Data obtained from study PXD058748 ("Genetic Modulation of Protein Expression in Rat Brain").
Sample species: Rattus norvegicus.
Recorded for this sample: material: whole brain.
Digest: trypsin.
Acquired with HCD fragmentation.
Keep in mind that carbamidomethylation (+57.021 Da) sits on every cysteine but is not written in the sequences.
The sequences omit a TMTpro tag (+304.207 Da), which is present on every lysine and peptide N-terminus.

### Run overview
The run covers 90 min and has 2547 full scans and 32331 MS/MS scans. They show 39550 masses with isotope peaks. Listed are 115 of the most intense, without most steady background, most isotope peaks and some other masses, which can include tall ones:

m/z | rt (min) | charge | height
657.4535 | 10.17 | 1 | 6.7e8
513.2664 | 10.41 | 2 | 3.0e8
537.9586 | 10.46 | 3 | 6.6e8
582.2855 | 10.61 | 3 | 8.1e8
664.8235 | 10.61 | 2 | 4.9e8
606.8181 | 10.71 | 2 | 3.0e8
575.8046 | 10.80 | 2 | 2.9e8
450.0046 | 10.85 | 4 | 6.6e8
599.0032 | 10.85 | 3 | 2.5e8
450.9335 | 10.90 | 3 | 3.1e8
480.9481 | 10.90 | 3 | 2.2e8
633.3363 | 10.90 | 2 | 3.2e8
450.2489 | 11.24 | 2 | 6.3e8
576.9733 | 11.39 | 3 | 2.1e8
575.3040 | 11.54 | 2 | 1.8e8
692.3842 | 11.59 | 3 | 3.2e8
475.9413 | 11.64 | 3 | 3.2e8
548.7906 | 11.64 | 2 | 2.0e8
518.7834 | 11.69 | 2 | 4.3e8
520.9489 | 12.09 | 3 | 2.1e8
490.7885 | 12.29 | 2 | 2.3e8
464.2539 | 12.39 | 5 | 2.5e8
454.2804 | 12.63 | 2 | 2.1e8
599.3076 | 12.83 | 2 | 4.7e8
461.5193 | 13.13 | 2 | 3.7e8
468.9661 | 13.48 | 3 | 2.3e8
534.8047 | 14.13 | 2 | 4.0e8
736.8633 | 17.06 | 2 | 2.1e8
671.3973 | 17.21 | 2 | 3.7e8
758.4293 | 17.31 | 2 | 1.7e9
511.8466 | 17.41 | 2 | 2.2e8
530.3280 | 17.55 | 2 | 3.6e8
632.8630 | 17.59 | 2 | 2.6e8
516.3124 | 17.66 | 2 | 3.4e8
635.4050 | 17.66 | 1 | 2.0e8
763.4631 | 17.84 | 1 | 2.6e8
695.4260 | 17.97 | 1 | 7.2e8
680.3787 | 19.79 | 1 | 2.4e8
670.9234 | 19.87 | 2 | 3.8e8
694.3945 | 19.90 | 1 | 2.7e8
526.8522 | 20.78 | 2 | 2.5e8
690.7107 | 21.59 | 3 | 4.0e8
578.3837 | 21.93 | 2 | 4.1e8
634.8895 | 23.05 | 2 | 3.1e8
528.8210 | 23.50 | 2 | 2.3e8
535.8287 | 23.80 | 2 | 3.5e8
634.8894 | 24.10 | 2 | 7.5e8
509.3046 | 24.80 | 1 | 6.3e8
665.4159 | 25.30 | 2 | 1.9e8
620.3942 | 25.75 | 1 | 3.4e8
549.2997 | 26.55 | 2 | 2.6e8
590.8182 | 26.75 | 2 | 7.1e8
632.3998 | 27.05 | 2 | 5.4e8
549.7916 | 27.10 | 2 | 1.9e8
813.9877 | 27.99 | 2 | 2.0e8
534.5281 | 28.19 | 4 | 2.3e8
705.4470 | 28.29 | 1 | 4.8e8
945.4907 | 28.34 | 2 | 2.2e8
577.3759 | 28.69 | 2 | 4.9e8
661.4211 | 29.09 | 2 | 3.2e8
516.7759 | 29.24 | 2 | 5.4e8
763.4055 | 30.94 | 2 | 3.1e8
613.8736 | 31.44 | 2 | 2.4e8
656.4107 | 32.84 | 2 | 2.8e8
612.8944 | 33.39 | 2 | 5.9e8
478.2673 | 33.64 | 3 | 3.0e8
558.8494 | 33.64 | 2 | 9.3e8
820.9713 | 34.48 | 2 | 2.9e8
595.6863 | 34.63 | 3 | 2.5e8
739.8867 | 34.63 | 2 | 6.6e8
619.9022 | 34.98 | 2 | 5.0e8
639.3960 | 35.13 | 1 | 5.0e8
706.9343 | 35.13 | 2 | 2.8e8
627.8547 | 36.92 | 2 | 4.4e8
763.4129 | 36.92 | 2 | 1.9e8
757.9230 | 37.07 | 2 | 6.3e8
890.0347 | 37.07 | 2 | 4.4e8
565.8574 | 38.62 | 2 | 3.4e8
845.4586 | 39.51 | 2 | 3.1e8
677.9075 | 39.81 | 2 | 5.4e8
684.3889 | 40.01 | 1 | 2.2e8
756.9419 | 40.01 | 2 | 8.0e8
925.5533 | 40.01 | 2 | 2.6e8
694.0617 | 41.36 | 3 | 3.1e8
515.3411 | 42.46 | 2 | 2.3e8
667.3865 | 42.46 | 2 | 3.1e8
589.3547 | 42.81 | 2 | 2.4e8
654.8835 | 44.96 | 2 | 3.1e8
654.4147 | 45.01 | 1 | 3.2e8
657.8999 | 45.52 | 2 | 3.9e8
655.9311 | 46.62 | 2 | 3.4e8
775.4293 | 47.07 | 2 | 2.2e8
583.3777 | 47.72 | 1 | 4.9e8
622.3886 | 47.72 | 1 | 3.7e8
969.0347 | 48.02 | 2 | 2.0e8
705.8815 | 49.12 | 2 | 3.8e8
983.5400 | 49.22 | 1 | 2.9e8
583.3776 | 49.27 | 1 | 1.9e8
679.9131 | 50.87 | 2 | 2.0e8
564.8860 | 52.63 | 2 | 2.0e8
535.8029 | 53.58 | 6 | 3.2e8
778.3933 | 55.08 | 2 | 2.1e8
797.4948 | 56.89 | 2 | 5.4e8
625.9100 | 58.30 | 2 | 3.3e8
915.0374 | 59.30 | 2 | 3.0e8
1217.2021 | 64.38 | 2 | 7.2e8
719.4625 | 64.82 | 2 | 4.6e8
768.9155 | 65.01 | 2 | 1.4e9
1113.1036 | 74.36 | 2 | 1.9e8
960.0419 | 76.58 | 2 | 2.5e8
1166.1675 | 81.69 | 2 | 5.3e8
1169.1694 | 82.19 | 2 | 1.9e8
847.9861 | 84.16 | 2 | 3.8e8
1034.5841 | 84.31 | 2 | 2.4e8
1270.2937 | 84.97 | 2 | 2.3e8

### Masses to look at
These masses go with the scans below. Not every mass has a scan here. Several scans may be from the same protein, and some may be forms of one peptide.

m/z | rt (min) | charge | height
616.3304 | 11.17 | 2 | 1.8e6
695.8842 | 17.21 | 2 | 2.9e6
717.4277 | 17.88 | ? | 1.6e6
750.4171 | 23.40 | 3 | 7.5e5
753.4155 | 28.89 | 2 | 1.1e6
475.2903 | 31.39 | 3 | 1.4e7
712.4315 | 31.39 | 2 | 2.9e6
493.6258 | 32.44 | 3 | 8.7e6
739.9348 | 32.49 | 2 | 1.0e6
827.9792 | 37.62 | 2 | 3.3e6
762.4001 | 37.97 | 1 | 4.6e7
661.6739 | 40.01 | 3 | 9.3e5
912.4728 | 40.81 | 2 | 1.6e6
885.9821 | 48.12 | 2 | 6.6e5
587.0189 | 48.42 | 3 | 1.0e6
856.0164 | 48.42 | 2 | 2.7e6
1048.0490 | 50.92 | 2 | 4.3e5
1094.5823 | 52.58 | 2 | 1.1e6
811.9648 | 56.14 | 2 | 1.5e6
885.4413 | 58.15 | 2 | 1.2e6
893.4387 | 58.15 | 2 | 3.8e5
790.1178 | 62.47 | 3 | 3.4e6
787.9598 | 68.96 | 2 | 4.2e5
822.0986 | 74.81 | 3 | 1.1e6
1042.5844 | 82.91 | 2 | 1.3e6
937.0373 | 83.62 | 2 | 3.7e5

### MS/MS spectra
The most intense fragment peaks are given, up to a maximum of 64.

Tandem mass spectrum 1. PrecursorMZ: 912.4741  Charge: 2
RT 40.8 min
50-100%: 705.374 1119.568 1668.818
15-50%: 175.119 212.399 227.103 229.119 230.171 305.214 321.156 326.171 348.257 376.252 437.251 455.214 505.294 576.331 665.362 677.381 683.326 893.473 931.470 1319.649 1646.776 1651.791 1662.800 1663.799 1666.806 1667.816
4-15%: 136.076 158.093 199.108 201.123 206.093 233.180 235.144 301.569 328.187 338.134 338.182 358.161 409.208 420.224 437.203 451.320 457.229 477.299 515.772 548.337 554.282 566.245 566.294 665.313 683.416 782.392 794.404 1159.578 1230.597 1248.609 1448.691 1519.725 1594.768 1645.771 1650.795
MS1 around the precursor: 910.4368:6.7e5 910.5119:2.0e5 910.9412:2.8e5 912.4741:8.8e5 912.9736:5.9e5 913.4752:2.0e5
ID: AEAEPEVEVEVYR
Reliability: high, 99%
Assigned peaks: 175.119 y1; 338.182 y2; 437.251 y3; 566.294 y4; 665.362 y5; 794.404 y6; 893.473 y7; 1119.568 y9; 1248.609 y10; 1319.649 y11; 1448.691 y12; 376.252 b1; 505.294 b2; 576.331 b3; 705.374 b4; 931.470 b6; 1159.578 b8; 158.093 y1-NH3; 321.156 y2-NH3; 420.224 y3-NH3; 1230.597 y10-H2O; 348.257 a1; 477.299 a2; 548.337 a3; 677.381 a4; 199.108 int. EP-CO; 201.123 int. EV-CO; 227.103 int. EP; 229.119 int. EV; 326.171 int. PEV; 328.187 int. VEV; 358.161 int. EVE; 455.214 int. EPEV; 457.229 int. EVEV; 554.282 int. PEVEV; 683.326 int. PEVEVE; 136.076 immonium Y; 305.214 cleaved tag

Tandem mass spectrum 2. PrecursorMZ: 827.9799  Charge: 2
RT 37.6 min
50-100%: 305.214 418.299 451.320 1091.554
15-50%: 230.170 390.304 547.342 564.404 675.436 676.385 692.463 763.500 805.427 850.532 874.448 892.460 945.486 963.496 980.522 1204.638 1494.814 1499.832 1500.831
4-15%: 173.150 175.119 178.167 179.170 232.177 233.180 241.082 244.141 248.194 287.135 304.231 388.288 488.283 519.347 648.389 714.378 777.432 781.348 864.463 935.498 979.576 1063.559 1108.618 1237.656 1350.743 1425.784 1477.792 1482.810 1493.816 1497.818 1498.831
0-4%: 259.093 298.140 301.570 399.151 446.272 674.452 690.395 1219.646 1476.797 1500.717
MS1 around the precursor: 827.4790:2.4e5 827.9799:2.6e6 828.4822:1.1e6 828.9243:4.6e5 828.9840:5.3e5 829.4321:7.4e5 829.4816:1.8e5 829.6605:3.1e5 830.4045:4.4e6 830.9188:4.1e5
ID: LEEESAQLK
Reliability: high, 99%
Assigned peaks: 451.320 y1; 564.404 y2; 692.463 y3; 763.500 y4; 850.532 y5; 979.576 y6; 1108.618 y7; 1237.656 y8; 418.299 b1; 547.342 b2; 676.385 b3; 805.427 b4; 892.460 b5; 963.496 b6; 1091.554 b7; 1204.638 b8; 674.452 y3-H2O; 675.436 y3-NH3; 1219.646 y8-H2O; 874.448 b5-H2O; 945.486 b6-H2O; 390.304 a1; 519.347 a2; 648.389 a3; 777.432 a4; 864.463 a5; 935.498 a6; 1063.559 a7; 241.082 int. EE-H2O; 259.093 int. EE; 287.135 int. SAQ; 305.214 cleaved tag

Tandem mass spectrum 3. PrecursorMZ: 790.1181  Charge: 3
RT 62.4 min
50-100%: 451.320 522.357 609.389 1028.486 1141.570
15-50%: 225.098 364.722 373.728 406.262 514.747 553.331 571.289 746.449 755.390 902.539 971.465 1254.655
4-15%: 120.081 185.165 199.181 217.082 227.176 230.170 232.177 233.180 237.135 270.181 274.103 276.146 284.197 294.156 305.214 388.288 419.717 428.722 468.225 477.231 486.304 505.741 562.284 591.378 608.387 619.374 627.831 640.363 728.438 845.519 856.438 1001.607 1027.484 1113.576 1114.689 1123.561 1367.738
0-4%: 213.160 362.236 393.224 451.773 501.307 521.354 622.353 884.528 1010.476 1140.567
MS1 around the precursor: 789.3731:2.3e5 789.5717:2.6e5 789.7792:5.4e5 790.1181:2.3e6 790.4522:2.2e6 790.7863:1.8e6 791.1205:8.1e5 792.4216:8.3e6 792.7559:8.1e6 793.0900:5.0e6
ID: TFSDTDGLLIVGVHSAK
Reliability: high, 99%
Assigned peaks: 451.320 y1; 522.357 y2; 609.389 y3; 746.449 y4; 373.728 y4++; 845.519 y5; 902.539 y6; 451.773 y6++; 1001.607 y7; 501.307 y7++; 1114.689 y8; 406.262 b1; 553.331 b2; 640.363 b3; 755.390 b4; 856.438 b5; 971.465 b6; 1028.486 b7; 1141.570 b8; 1254.655 b9; 1367.738 b10; 591.378 y3-H2O; 728.438 y4-H2O; 364.722 y4-H2O++; 884.528 y6-H2O; 622.353 b3-H2O; 1010.476 b7-H2O; 1123.561 b8-H2O; 1113.576 a8; 185.165 int. IV-CO; 199.181 int. LL-CO; 213.160 int. IV; 217.082 int. DT; 225.098 int. HS; 227.176 int. LL; 237.135 int. VH; 270.181 int. IVG; 274.103 int. TDG; 284.197 int. GLL; 294.156 int. GVH; 393.224 int. VGVH; 120.081 immonium F; 305.214 cleaved tag

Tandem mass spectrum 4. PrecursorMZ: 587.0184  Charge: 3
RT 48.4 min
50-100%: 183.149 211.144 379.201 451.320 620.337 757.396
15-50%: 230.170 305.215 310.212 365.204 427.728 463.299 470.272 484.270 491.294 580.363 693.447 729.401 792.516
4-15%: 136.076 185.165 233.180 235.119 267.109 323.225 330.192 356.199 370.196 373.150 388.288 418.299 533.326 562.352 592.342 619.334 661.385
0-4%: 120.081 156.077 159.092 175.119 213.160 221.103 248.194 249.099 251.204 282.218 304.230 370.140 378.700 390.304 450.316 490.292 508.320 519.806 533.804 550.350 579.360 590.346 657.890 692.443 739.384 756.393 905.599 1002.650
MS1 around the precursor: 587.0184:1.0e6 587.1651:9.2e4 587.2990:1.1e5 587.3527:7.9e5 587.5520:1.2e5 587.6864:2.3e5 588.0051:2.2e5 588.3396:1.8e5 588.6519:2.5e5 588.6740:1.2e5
ID: WEHPLVIEK
Reliability: high, 99%
Assigned peaks: 451.320 y1; 580.363 y2; 693.447 y3; 792.516 y4; 905.599 y5; 1002.650 y6; 491.294 b1; 620.337 b2; 757.396 b3; 379.201 b3++; 427.728 b4++; 484.270 b5++; 533.804 b6++; 590.346 b7++; 562.352 y2-H2O; 739.384 b3-H2O; 370.196 b3-H2O++; 463.299 a1; 592.342 a2; 729.401 a3; 183.149 int. PL-CO; 185.165 int. LV-CO; 211.144 int. PL; 213.160 int. LV; 235.119 int. HP; 249.099 int. EH-H2O; 267.109 int. EH; 310.212 int. PLV; 159.092 immonium W; 305.215 cleaved tag

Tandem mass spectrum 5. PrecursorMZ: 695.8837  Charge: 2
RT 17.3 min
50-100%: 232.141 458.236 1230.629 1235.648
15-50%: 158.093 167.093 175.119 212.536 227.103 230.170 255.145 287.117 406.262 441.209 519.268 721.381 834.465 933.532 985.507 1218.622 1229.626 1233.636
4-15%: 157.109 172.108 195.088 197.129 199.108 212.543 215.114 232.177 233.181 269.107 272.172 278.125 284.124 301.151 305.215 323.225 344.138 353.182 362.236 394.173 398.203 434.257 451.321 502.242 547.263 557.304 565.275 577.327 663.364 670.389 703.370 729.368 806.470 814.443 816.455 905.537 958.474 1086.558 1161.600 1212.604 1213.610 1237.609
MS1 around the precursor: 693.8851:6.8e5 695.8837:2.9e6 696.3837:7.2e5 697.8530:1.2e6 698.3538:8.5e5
ID: TGNGSLVPEGR
Reliability: high, 99%
Assigned peaks: 175.119 y1; 232.141 y2; 458.236 y4; 557.304 y5; 670.389 y6; 814.443 y8; 985.507 y10; 406.262 b1; 577.327 b3; 721.381 b5; 834.465 b6; 933.532 b7; 157.109 y1-H2O; 158.093 y1-NH3; 215.114 y2-NH3; 441.209 y4-NH3; 703.370 b5-H2O; 816.455 b6-H2O; 806.470 a6; 905.537 a7; 284.124 int. PEG; 305.215 cleaved tag

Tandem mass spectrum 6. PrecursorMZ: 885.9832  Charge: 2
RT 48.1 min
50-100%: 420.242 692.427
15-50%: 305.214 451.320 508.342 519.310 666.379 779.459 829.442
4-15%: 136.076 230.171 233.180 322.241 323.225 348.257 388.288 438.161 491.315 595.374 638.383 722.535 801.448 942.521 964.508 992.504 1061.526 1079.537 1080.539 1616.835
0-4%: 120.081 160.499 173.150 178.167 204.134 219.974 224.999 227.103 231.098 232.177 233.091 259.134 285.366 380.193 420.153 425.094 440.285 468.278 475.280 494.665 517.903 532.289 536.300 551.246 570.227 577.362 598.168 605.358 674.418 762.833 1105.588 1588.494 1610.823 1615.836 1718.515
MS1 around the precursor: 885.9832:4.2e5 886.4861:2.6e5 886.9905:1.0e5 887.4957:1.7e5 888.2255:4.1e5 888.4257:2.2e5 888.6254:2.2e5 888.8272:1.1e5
ID: DVFYYSPSGK
Reliability: high, 99%
Assigned peaks: 451.320 y1; 508.342 y2; 595.374 y3; 692.427 y4; 779.459 y5; 942.521 y6; 1105.588 y7; 420.242 b1; 519.310 b2; 666.379 b3; 829.442 b4; 992.504 b5; 1079.537 b6; 577.362 y3-H2O; 674.418 y4-H2O; 1061.526 b6-H2O; 491.315 a2; 638.383 a3; 801.448 a4; 964.508 a5; 120.081 immonium F; 136.076 immonium Y; 305.214 cleaved tag; 1080.539 b6 isotope

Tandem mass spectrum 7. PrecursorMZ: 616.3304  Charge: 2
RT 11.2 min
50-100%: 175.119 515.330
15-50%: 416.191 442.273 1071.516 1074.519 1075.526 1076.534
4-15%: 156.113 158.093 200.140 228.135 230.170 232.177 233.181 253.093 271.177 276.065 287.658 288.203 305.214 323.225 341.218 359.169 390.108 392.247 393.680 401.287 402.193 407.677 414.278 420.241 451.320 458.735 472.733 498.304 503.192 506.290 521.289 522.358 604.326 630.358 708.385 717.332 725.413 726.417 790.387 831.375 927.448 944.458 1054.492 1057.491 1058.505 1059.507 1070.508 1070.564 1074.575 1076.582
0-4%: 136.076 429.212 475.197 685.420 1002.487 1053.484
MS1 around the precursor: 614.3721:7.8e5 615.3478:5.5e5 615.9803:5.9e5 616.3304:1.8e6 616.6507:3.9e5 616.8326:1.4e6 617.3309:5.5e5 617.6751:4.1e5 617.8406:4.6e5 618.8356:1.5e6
ID: HCDNLLR
Reliability: high, 99%
Assigned peaks: 175.119 y1; 288.203 y2; 401.287 y3; 515.330 y4; 630.358 y5; 790.387 y6; 442.273 b1; 717.332 b3; 831.375 b4; 416.191 b4++; 944.458 b5; 472.733 b5++; 158.093 y1-NH3; 271.177 y2-NH3; 498.304 y4-NH3; 407.677 b4-NH3++; 414.278 a1; 200.140 int. NL-CO; 228.135 int. NL; 276.065 int. CD; 341.218 int. NLL; 390.108 int. CDN; 503.192 int. CDNL; 305.214 cleaved tag

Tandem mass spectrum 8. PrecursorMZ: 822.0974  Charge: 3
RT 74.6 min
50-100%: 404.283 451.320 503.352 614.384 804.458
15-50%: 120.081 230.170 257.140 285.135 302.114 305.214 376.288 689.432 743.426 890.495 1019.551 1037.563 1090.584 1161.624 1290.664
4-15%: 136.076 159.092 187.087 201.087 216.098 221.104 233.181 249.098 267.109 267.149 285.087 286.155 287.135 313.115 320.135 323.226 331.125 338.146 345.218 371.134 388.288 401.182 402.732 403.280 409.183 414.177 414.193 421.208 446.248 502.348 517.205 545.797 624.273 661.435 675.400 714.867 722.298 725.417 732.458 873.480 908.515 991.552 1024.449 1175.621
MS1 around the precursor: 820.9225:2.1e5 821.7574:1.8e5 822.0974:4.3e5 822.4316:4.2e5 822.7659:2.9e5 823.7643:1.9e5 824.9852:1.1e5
ID: VVWDSQAAEHFFEYK
Reliability: high, 99%
Assigned peaks: 451.320 y1; 614.384 y2; 743.426 y3; 890.495 y4; 1037.563 y5; 404.283 b1; 503.352 b2; 689.432 b3; 804.458 b4; 1019.551 b6; 1090.584 b7; 1161.624 b8; 1290.664 b9; 725.417 y3-H2O; 873.480 b5-H2O; 376.288 a1; 661.435 a3; 991.552 a6; 201.087 int. AE; 216.098 int. SQ; 249.098 int. EH-H2O; 257.140 int. HF-CO; 267.109 int. EH; 285.135 int. HF; 286.155 int. VW; 287.135 int. SQA; 302.114 int. WD; 313.115 int. DSQ-H2O; 320.135 int. AEH-H2O; 331.125 int. DSQ; 338.146 int. AEH; 401.182 int. VWD; 409.183 int. AAEH; 414.177 int. EHF; 517.205 int. WDSQ; 120.081 immonium F; 136.076 immonium Y; 159.092 immonium W; 305.214 cleaved tag

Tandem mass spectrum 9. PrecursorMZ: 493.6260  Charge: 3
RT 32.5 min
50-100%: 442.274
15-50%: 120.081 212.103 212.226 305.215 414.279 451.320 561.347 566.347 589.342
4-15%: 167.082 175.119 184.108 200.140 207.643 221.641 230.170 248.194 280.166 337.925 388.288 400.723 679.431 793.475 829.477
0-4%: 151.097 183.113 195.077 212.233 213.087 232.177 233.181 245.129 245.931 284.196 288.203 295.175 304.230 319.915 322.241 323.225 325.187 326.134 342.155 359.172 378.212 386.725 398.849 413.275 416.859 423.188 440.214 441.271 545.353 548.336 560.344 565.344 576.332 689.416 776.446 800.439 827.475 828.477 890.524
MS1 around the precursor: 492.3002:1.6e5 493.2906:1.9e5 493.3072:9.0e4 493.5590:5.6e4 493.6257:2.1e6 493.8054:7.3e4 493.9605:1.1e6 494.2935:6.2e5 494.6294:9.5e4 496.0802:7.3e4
ID: HFPNIDK
Reliability: high, 99%
Assigned peaks: 451.320 y1; 566.347 y2; 679.431 y3; 793.475 y4; 890.524 y5; 442.274 b1; 221.641 b1++; 589.342 b2; 295.175 b2++; 800.439 b4; 400.723 b4++; 548.336 y2-H2O; 776.446 y4-NH3; 414.279 a1; 561.347 a2; 184.108 int. PN-CO; 212.103 int. PN; 245.129 int. FP; 325.187 int. PNI; 359.172 int. FPN; 440.214 int. PNID; 120.081 immonium F; 305.215 cleaved tag

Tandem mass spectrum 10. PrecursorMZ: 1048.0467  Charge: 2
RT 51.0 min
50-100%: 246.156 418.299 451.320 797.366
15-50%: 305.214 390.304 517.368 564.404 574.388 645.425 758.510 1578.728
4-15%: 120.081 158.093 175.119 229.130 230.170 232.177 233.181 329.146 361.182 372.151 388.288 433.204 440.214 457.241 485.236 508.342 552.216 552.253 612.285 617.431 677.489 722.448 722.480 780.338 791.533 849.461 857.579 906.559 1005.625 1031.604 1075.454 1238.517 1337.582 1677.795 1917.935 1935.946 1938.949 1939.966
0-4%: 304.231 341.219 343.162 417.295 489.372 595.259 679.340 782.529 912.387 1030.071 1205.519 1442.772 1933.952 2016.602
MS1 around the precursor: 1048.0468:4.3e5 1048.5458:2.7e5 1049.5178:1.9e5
ID: LVGAIVYYDGQHNDAR
Reliability: high, 99%
Assigned peaks: 175.119 y1; 246.156 y2; 361.182 y3; 612.285 y5; 797.366 y7; 912.387 y8; 1075.454 y9; 1238.517 y10; 1337.582 y11; 1578.728 y14; 1677.795 y15; 418.299 b1; 517.368 b2; 574.388 b3; 645.425 b4; 758.510 b5; 857.579 b6; 158.093 y1-NH3; 229.130 y2-NH3; 595.259 y5-NH3; 780.338 y7-NH3; 390.304 a1; 489.372 a2; 617.431 a4; 341.219 int. VGAI; 305.214 cleaved tag

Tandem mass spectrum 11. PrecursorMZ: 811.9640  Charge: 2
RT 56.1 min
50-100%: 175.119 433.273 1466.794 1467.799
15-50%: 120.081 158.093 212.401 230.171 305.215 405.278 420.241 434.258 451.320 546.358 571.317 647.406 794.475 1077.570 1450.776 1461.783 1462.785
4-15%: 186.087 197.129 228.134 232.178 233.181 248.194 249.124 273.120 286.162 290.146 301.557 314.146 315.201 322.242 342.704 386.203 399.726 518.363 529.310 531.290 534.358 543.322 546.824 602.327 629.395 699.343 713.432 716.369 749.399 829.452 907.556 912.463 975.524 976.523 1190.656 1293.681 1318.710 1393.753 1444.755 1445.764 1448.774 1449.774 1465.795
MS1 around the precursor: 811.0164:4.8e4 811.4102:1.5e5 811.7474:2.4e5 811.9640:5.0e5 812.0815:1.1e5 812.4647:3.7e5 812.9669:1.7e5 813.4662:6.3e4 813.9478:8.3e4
ID: QITFLNAQIDR
Reliability: high, 99%
Assigned peaks: 175.119 y1; 290.146 y2; 531.290 y4; 602.327 y5; 716.369 y6; 829.452 y7; 976.523 y8; 1077.570 y9; 1190.656 y10; 433.273 b1; 546.358 b2; 647.406 b3; 794.475 b4; 907.556 b5; 158.093 y1-NH3; 273.120 y2-NH3; 386.203 y3-NH3; 699.343 y6-NH3; 629.395 b3-H2O; 405.278 a1; 518.363 a2; 186.087 int. NA; 228.134 int. LN; 249.124 int. TF; 314.146 int. NAQ; 120.081 immonium F; 305.215 cleaved tag

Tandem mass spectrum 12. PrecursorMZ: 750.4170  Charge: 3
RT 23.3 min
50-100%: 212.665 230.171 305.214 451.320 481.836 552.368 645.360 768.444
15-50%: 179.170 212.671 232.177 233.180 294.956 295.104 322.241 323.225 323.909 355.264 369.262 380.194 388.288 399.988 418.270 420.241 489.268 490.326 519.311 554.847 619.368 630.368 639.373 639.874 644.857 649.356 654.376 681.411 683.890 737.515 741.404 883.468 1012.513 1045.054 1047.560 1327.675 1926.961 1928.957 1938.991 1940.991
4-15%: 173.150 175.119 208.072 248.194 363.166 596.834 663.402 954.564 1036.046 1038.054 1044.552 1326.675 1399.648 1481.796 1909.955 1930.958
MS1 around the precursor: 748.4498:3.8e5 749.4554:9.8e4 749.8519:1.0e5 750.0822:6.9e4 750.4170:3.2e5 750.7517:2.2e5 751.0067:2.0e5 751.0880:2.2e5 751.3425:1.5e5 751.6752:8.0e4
ID: KLEEEEDSETK
Reliability: high, 99%
Assigned peaks: 451.320 y1; 552.368 y2; 681.411 y3; 768.444 y4; 883.468 y5; 1012.513 y6; 1399.648 y9; 737.515 b1; 369.262 b1++; 490.326 b3++; 554.847 b4++; 619.368 b5++; 683.890 b6++; 1481.796 b7; 741.404 b7++; 663.402 y3-H2O; 305.214 cleaved tag

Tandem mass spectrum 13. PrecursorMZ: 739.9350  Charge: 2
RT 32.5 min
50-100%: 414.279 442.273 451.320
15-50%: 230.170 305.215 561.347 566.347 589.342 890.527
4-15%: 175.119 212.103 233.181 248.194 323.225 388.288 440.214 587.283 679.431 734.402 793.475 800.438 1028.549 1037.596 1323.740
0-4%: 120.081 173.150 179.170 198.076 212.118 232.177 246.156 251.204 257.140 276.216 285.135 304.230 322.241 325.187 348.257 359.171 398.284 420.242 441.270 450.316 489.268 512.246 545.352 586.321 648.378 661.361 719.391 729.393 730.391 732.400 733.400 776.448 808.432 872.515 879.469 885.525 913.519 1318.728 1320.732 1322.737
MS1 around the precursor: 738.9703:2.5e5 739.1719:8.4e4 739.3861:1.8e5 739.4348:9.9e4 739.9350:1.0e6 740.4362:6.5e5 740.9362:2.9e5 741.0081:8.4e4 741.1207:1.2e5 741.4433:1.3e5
The same neutral mass as scan 9, in a different charge state and at about the same time. Shared peaks include scan 9's b1, b2, b4, y1, y2, y3, y4 and y5.
ID: HFPNIDK
Reliability: high, 99%
Assigned peaks: 451.320 y1; 566.347 y2; 679.431 y3; 793.475 y4; 890.527 y5; 1037.596 y6; 442.273 b1; 589.342 b2; 800.438 b4; 913.519 b5; 1028.549 b6; 776.448 y4-NH3; 872.515 y5-H2O; 414.279 a1; 561.347 a2; 885.525 a5; 212.103 int. PN; 325.187 int. PNI; 359.171 int. FPN; 440.214 int. PNID; 120.081 immonium F; 305.215 cleaved tag

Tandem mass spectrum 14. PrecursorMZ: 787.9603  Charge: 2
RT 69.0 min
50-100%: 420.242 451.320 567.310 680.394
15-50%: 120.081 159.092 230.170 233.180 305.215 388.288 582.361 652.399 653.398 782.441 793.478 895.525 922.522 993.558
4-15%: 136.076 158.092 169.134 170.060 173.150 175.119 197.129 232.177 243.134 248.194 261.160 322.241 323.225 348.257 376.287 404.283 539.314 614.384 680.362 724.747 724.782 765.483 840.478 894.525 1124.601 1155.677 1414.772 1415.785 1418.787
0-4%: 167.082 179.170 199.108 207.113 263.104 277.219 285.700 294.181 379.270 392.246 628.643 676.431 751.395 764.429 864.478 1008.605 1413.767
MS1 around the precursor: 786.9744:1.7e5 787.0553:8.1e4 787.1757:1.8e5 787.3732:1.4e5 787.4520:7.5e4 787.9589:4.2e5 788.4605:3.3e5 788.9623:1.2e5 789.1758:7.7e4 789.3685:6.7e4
ID: DFLIEAMK
Reliability: high, 99%
Assigned peaks: 451.320 y1; 582.361 y2; 653.398 y3; 782.441 y4; 895.525 y5; 1008.605 y6; 1155.677 y7; 420.242 b1; 567.310 b2; 680.394 b3; 793.478 b4; 922.522 b5; 993.558 b6; 1124.601 b7; 764.429 y4-H2O; 392.246 a1; 539.314 a2; 652.399 a3; 765.483 a4; 894.525 a5; 243.134 int. IE; 261.160 int. FL; 120.081 immonium F; 305.215 cleaved tag

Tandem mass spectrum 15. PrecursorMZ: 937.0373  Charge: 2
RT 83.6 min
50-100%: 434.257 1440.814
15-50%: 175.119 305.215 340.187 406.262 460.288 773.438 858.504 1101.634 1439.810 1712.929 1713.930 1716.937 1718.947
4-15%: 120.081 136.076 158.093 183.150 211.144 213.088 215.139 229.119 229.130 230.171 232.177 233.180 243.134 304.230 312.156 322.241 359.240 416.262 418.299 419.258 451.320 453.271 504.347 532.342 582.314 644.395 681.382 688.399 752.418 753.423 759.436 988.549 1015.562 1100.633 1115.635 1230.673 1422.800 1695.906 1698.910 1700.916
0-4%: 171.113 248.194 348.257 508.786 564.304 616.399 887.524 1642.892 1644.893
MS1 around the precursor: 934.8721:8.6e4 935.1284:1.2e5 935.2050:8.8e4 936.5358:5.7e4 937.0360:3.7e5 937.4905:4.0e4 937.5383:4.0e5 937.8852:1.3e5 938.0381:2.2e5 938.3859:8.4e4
ID: EPLELEVAVETLAR
Reliability: high, 99%
Assigned peaks: 175.119 y1; 359.240 y3; 460.288 y4; 688.399 y6; 759.436 y7; 858.504 y8; 1100.633 y10; 1439.810 y13; 434.257 b1; 644.395 b3; 773.438 b4; 1015.562 b6; 158.093 y1-NH3; 229.130 y2-NH3; 406.262 a1; 616.399 a3; 340.187 int. PLE; 453.271 int. PLEL; 582.314 int. PLELE; 681.382 int. PLELEV; 305.215 cleaved tag

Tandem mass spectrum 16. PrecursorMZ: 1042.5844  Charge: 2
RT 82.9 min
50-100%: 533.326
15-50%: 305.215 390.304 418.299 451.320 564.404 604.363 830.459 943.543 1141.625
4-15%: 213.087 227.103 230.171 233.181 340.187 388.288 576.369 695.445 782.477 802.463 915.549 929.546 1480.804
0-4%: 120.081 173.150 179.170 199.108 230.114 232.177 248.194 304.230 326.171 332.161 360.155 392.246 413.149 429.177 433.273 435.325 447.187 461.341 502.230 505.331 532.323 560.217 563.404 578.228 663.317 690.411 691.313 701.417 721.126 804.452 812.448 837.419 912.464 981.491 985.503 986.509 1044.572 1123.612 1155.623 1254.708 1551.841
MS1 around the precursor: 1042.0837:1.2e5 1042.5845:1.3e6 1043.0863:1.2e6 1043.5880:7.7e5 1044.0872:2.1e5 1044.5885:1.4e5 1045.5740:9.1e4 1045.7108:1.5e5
ID: LDAPELPDFSMLK
Reliability: high, 99%
Assigned peaks: 451.320 y1; 564.404 y2; 695.445 y3; 782.477 y4; 929.546 y5; 1044.572 y6; 1141.625 y7; 1254.708 y8; 1480.804 y10; 1551.841 y11; 418.299 b1; 533.326 b2; 604.363 b3; 701.417 b4; 830.459 b5; 943.543 b6; 1155.623 b8; 1123.612 y7-H2O; 812.448 b5-H2O; 390.304 a1; 505.331 a2; 576.369 a3; 802.463 a5; 915.549 a6; 199.108 int. PE-CO; 213.087 int. PD; 227.103 int. PE; 326.171 int. LPD; 340.187 int. PEL; 360.155 int. PDF; 447.187 int. PDFS; 578.228 int. PDFSM; 691.313 int. PDFSML; 120.081 immonium F; 305.215 cleaved tag

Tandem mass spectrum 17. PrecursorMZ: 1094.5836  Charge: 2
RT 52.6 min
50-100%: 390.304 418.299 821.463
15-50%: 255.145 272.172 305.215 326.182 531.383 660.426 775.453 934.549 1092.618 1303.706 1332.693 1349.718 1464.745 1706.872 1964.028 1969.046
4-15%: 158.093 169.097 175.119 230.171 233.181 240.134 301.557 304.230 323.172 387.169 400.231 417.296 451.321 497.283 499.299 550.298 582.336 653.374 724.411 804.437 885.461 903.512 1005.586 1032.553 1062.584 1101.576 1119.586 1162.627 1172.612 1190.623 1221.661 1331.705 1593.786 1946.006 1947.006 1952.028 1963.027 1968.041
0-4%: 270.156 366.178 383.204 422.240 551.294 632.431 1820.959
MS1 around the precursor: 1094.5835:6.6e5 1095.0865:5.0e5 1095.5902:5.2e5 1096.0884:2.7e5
ID: ILEDQESALPAAM(ox)VQPR
Reliability: high, 99%
Assigned peaks: 175.119 y1; 272.172 y2; 400.231 y3; 499.299 y4; 885.461 y8; 418.299 b1; 531.383 b2; 660.426 b3; 775.453 b4; 903.512 b5; 1032.553 b6; 1119.586 b7; 1190.623 b8; 1303.706 b9; 158.093 y1-NH3; 255.145 y2-NH3; 383.204 y3-NH3; 582.336 y5-CH4SO; 653.374 y6-CH4SO; 724.411 y7-CH4SO; 821.463 y8-CH4SO; 934.549 y9-CH4SO; 1005.586 y10-CH4SO; 1092.618 y11-CH4SO; 1221.661 y12-CH4SO; 1349.718 y13-CH4SO; 1464.745 y14-CH4SO; 1593.786 y15-CH4SO; 1706.872 y16-CH4SO; 1101.576 b7-H2O; 1172.612 b8-H2O; 390.304 a1; 632.431 a3; 1162.627 a8; 1062.584 prec-CH4SO++; 169.097 int. PA; 240.134 int. PAA; 387.169 int. PAAM(ox); 305.215 cleaved tag

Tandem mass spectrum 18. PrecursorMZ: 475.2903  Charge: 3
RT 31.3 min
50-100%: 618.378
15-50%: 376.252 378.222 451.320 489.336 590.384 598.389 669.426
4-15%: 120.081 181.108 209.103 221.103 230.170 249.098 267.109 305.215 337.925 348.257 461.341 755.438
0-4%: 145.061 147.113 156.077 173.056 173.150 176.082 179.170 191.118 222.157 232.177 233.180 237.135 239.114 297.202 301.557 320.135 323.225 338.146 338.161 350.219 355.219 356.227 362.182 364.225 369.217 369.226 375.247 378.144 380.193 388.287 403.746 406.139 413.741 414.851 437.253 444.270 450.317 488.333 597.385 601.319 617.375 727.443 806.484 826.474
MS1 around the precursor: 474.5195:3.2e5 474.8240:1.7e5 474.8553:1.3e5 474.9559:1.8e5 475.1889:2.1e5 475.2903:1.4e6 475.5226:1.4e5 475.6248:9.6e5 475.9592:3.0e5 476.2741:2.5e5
ID: ALEHAFK
Reliability: high, 99%
Assigned peaks: 451.320 y1; 598.389 y2; 669.426 y3; 806.484 y4; 403.746 y4++; 376.252 b1; 489.336 b2; 618.378 b3; 755.438 b4; 378.222 b4++; 826.474 b5; 413.741 b5++; 369.217 b4-H2O++; 348.257 a1; 461.341 a2; 590.384 a3; 727.443 a4; 181.108 int. HA-CO; 209.103 int. HA; 239.114 int. EH-CO; 249.098 int. EH-H2O; 267.109 int. EH; 320.135 int. EHA-H2O; 338.146 int. EHA; 362.182 int. LEH-H2O; 380.193 int. LEH; 120.081 immonium F; 305.215 cleaved tag

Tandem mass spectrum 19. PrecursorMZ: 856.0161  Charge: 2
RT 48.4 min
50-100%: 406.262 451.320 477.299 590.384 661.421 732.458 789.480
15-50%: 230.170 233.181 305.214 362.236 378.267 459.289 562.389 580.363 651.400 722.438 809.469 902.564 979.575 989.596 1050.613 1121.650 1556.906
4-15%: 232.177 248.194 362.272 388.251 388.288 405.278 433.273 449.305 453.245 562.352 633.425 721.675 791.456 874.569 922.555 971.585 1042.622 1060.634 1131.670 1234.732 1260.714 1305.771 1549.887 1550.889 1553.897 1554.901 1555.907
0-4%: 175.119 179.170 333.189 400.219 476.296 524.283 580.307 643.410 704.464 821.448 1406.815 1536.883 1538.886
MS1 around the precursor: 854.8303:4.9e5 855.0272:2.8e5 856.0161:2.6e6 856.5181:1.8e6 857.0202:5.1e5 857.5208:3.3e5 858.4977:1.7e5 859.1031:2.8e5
ID: TALAAGLSAAEK
Reliability: high, 99%
Assigned peaks: 451.320 y1; 580.363 y2; 651.400 y3; 722.438 y4; 809.469 y5; 922.555 y6; 979.575 y7; 1050.613 y8; 1121.650 y9; 1234.732 y10; 1305.771 y11; 406.262 b1; 477.299 b2; 590.384 b3; 661.421 b4; 732.458 b5; 789.480 b6; 902.564 b7; 989.596 b8; 1060.634 b9; 1131.670 b10; 1260.714 b11; 562.352 y2-H2O; 791.456 y5-H2O; 459.289 b2-H2O; 643.410 b4-H2O; 971.585 b8-H2O; 1042.622 b9-H2O; 378.267 a1; 449.305 a2; 562.389 a3; 633.425 a4; 704.464 a5; 874.569 a7; 305.214 cleaved tag

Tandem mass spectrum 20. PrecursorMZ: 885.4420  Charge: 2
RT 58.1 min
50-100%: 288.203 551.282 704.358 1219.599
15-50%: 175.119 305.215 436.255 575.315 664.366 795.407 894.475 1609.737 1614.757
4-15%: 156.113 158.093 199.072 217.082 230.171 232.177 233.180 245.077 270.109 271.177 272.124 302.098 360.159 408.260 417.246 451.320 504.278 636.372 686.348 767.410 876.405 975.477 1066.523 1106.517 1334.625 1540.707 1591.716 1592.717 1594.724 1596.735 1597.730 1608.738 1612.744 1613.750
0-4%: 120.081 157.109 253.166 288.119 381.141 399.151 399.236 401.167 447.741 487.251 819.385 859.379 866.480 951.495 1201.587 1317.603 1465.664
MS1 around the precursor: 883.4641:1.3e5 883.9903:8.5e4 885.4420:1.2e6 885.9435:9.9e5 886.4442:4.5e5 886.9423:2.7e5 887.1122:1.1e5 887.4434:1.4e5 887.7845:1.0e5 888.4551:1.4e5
ID: MDLMVGDEASELR
Reliability: high, 99%
Assigned peaks: 175.119 y1; 288.203 y2; 417.246 y3; 504.278 y4; 575.315 y5; 704.358 y6; 819.385 y7; 876.405 y8; 975.477 y9; 1106.517 y10; 1219.599 y11; 1334.625 y12; 436.255 b1; 551.282 b2; 664.366 b3; 795.407 b4; 894.475 b5; 951.495 b6; 1066.523 b7; 157.109 y1-H2O; 158.093 y1-NH3; 271.177 y2-NH3; 399.236 y3-H2O; 487.251 y4-NH3; 686.348 y6-H2O; 859.379 y8-NH3; 1201.587 y11-H2O; 1317.603 y12-NH3; 408.260 a1; 636.372 a3; 767.410 a4; 866.480 a5; 199.072 int. SE-H2O; 217.082 int. SE; 245.077 int. DE; 270.109 int. EAS-H2O; 272.124 int. VGD; 288.119 int. EAS; 302.098 int. GDE; 360.159 int. DLM; 401.167 int. VGDE; 305.215 cleaved tag

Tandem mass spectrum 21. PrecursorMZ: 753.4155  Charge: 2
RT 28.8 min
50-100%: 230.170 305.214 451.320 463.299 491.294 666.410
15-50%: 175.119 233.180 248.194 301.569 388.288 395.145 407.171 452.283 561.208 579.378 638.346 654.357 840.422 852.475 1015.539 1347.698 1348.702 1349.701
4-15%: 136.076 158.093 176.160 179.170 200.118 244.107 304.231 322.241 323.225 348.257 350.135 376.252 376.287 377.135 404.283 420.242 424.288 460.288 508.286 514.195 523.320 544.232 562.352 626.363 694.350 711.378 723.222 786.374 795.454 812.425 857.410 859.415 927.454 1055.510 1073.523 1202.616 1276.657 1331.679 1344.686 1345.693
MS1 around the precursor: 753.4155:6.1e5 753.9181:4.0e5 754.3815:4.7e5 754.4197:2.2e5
ID: WYGESQK
Reliability: high, 99%
Assigned peaks: 451.320 y1; 579.378 y2; 666.410 y3; 795.454 y4; 852.475 y5; 1015.539 y6; 491.294 b1; 654.357 b2; 711.378 b3; 840.422 b4; 927.454 b5; 1055.510 b6; 562.352 y2-NH3; 463.299 a1; 626.363 a2; 812.425 a4; 350.135 int. YGE; 136.076 immonium Y; 305.214 cleaved tag

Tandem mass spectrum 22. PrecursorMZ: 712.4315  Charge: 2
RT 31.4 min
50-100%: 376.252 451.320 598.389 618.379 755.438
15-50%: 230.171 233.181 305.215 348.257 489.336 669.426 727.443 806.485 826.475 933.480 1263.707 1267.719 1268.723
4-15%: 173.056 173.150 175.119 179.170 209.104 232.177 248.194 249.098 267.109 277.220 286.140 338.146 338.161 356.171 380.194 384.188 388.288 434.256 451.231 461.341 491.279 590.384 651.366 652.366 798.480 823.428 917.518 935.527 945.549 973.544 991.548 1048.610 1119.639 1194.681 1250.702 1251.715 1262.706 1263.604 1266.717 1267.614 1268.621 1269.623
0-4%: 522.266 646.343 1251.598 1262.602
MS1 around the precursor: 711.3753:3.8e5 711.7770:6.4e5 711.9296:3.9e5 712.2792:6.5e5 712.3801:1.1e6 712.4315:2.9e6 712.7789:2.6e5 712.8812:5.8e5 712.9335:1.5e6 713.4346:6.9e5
The same neutral mass as scan 18, at another charge and at about the same time. The peaks in common include that scan's b2, b3, b4, b5, y1, y2, y3 and y4.
ID: ALEHAFK
Reliability: high, 99%
Assigned peaks: 451.320 y1; 598.389 y2; 669.426 y3; 806.485 y4; 935.527 y5; 1048.610 y6; 376.252 b1; 489.336 b2; 618.379 b3; 755.438 b4; 826.475 b5; 973.544 b6; 917.518 y5-H2O; 348.257 a1; 461.341 a2; 590.384 a3; 727.443 a4; 798.480 a5; 945.549 a6; 209.104 int. HA; 249.098 int. EH-H2O; 267.109 int. EH; 338.146 int. EHA; 356.171 int. HAF; 380.194 int. LEH; 451.231 int. LEHA; 305.215 cleaved tag

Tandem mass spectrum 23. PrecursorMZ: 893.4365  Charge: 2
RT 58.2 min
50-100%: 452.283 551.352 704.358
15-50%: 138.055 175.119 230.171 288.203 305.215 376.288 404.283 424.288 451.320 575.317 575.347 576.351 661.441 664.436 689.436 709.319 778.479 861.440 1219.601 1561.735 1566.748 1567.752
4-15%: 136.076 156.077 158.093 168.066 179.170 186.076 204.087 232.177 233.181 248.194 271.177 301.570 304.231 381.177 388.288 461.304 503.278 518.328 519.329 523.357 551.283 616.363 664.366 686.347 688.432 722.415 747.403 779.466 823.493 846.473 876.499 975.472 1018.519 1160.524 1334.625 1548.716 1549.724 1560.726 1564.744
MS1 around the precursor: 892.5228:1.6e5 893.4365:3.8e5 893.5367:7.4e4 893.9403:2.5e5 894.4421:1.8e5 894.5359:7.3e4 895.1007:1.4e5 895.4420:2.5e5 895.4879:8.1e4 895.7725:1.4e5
Relative to scan 20, this peptide measures about 15.99 Da heavier. Shared peaks include that scan's b2, b3, y1, y2, y5, y6 and y9.
ID: MDLM(ox)VGDEASELR
Reliability: medium, 65%
Not ruled out: M(ox)DLMVGDEASELR [very low, 35%]
Assigned peaks for the first candidate: 175.119 y1; 288.203 y2; 575.317 y5; 704.358 y6; 975.472 y9; 551.283 b2; 664.366 b3; 158.093 y1-NH3; 271.177 y2-NH3; 686.347 y6-H2O; 747.403 b4-CH4SO; 846.473 b5-CH4SO; 1018.519 b7-CH4SO; 861.440 prec-CH4SO++; 305.215 cleaved tag

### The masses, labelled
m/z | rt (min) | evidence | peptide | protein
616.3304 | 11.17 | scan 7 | HCDNLLR | Agk
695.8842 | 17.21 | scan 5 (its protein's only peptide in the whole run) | TGNGSLVPEGR | Camk2g (rests on one peptide)
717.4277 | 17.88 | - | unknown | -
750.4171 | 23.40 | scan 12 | KLEEEEDSETK | Vps33b
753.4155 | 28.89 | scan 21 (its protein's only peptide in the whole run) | WYGESQK | Atad1 (rests on one peptide)
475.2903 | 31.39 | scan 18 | ALEHAFK | Dync1h1
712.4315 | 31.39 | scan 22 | ALEHAFK | Dync1h1
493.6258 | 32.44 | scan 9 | HFPNIDK | Dync1h1
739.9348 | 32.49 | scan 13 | HFPNIDK | Dync1h1
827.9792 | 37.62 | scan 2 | LEEESAQLK | Rabgap1
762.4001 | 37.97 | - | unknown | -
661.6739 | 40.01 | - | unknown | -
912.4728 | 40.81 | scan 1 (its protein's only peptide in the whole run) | AEAEPEVEVEVYR | Uncharacterized protein KIAA0930 homolog (Q4G008) (rests on one peptide)
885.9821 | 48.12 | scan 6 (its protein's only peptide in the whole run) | DVFYYSPSGK | Mbd3 (rests on one peptide)
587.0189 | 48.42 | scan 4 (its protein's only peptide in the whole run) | WEHPLVIEK | Acad11 (rests on one peptide)
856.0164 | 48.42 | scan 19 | TALAAGLSAAEK | Ccdc93
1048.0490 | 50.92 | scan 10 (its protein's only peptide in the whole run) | LVGAIVYYDGQHNDAR | Gpd2 (rests on one peptide)
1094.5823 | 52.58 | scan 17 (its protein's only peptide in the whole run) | ILEDQESALPAAM(ox)VQPR | Pgls (rests on one peptide)
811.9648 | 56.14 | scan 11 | QITFLNAQIDR | RCG20857 (A6JDP6)
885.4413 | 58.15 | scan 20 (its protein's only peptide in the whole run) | MDLMVGDEASELR | Actr2 (rests on one peptide)
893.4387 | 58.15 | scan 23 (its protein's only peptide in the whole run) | MDLM(ox)VGDEASELR (site uncertain) | Actr2 (rests on one peptide)
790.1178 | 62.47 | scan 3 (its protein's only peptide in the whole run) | TFSDTDGLLIVGVHSAK | Nhlrc2 (rests on one peptide)
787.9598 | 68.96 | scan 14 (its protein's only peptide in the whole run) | DFLIEAMK | Klhl3 (rests on one peptide)
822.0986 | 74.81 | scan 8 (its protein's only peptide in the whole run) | VVWDSQAAEHFFEYK | Chid1 (rests on one peptide)
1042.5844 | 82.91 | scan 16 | LDAPELPDFSMLK | Vps33b
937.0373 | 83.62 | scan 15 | EPLELEVAVETLAR | Bcar1

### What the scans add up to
- Scans 9, 13, 18 and 22: 2 peptides of Cytoplasmic dynein 1 heavy chain 1 (Dync1h1, P38650). These scans cover residues 2434-2440 and 2855-2861 of its 4644 residues.
- Scans 12 and 16: 2 peptides of Vacuolar protein sorting-associated protein 33B (Vps33b, Q63616). These scans cover residues 7-19 and 209-219 of its 617 residues.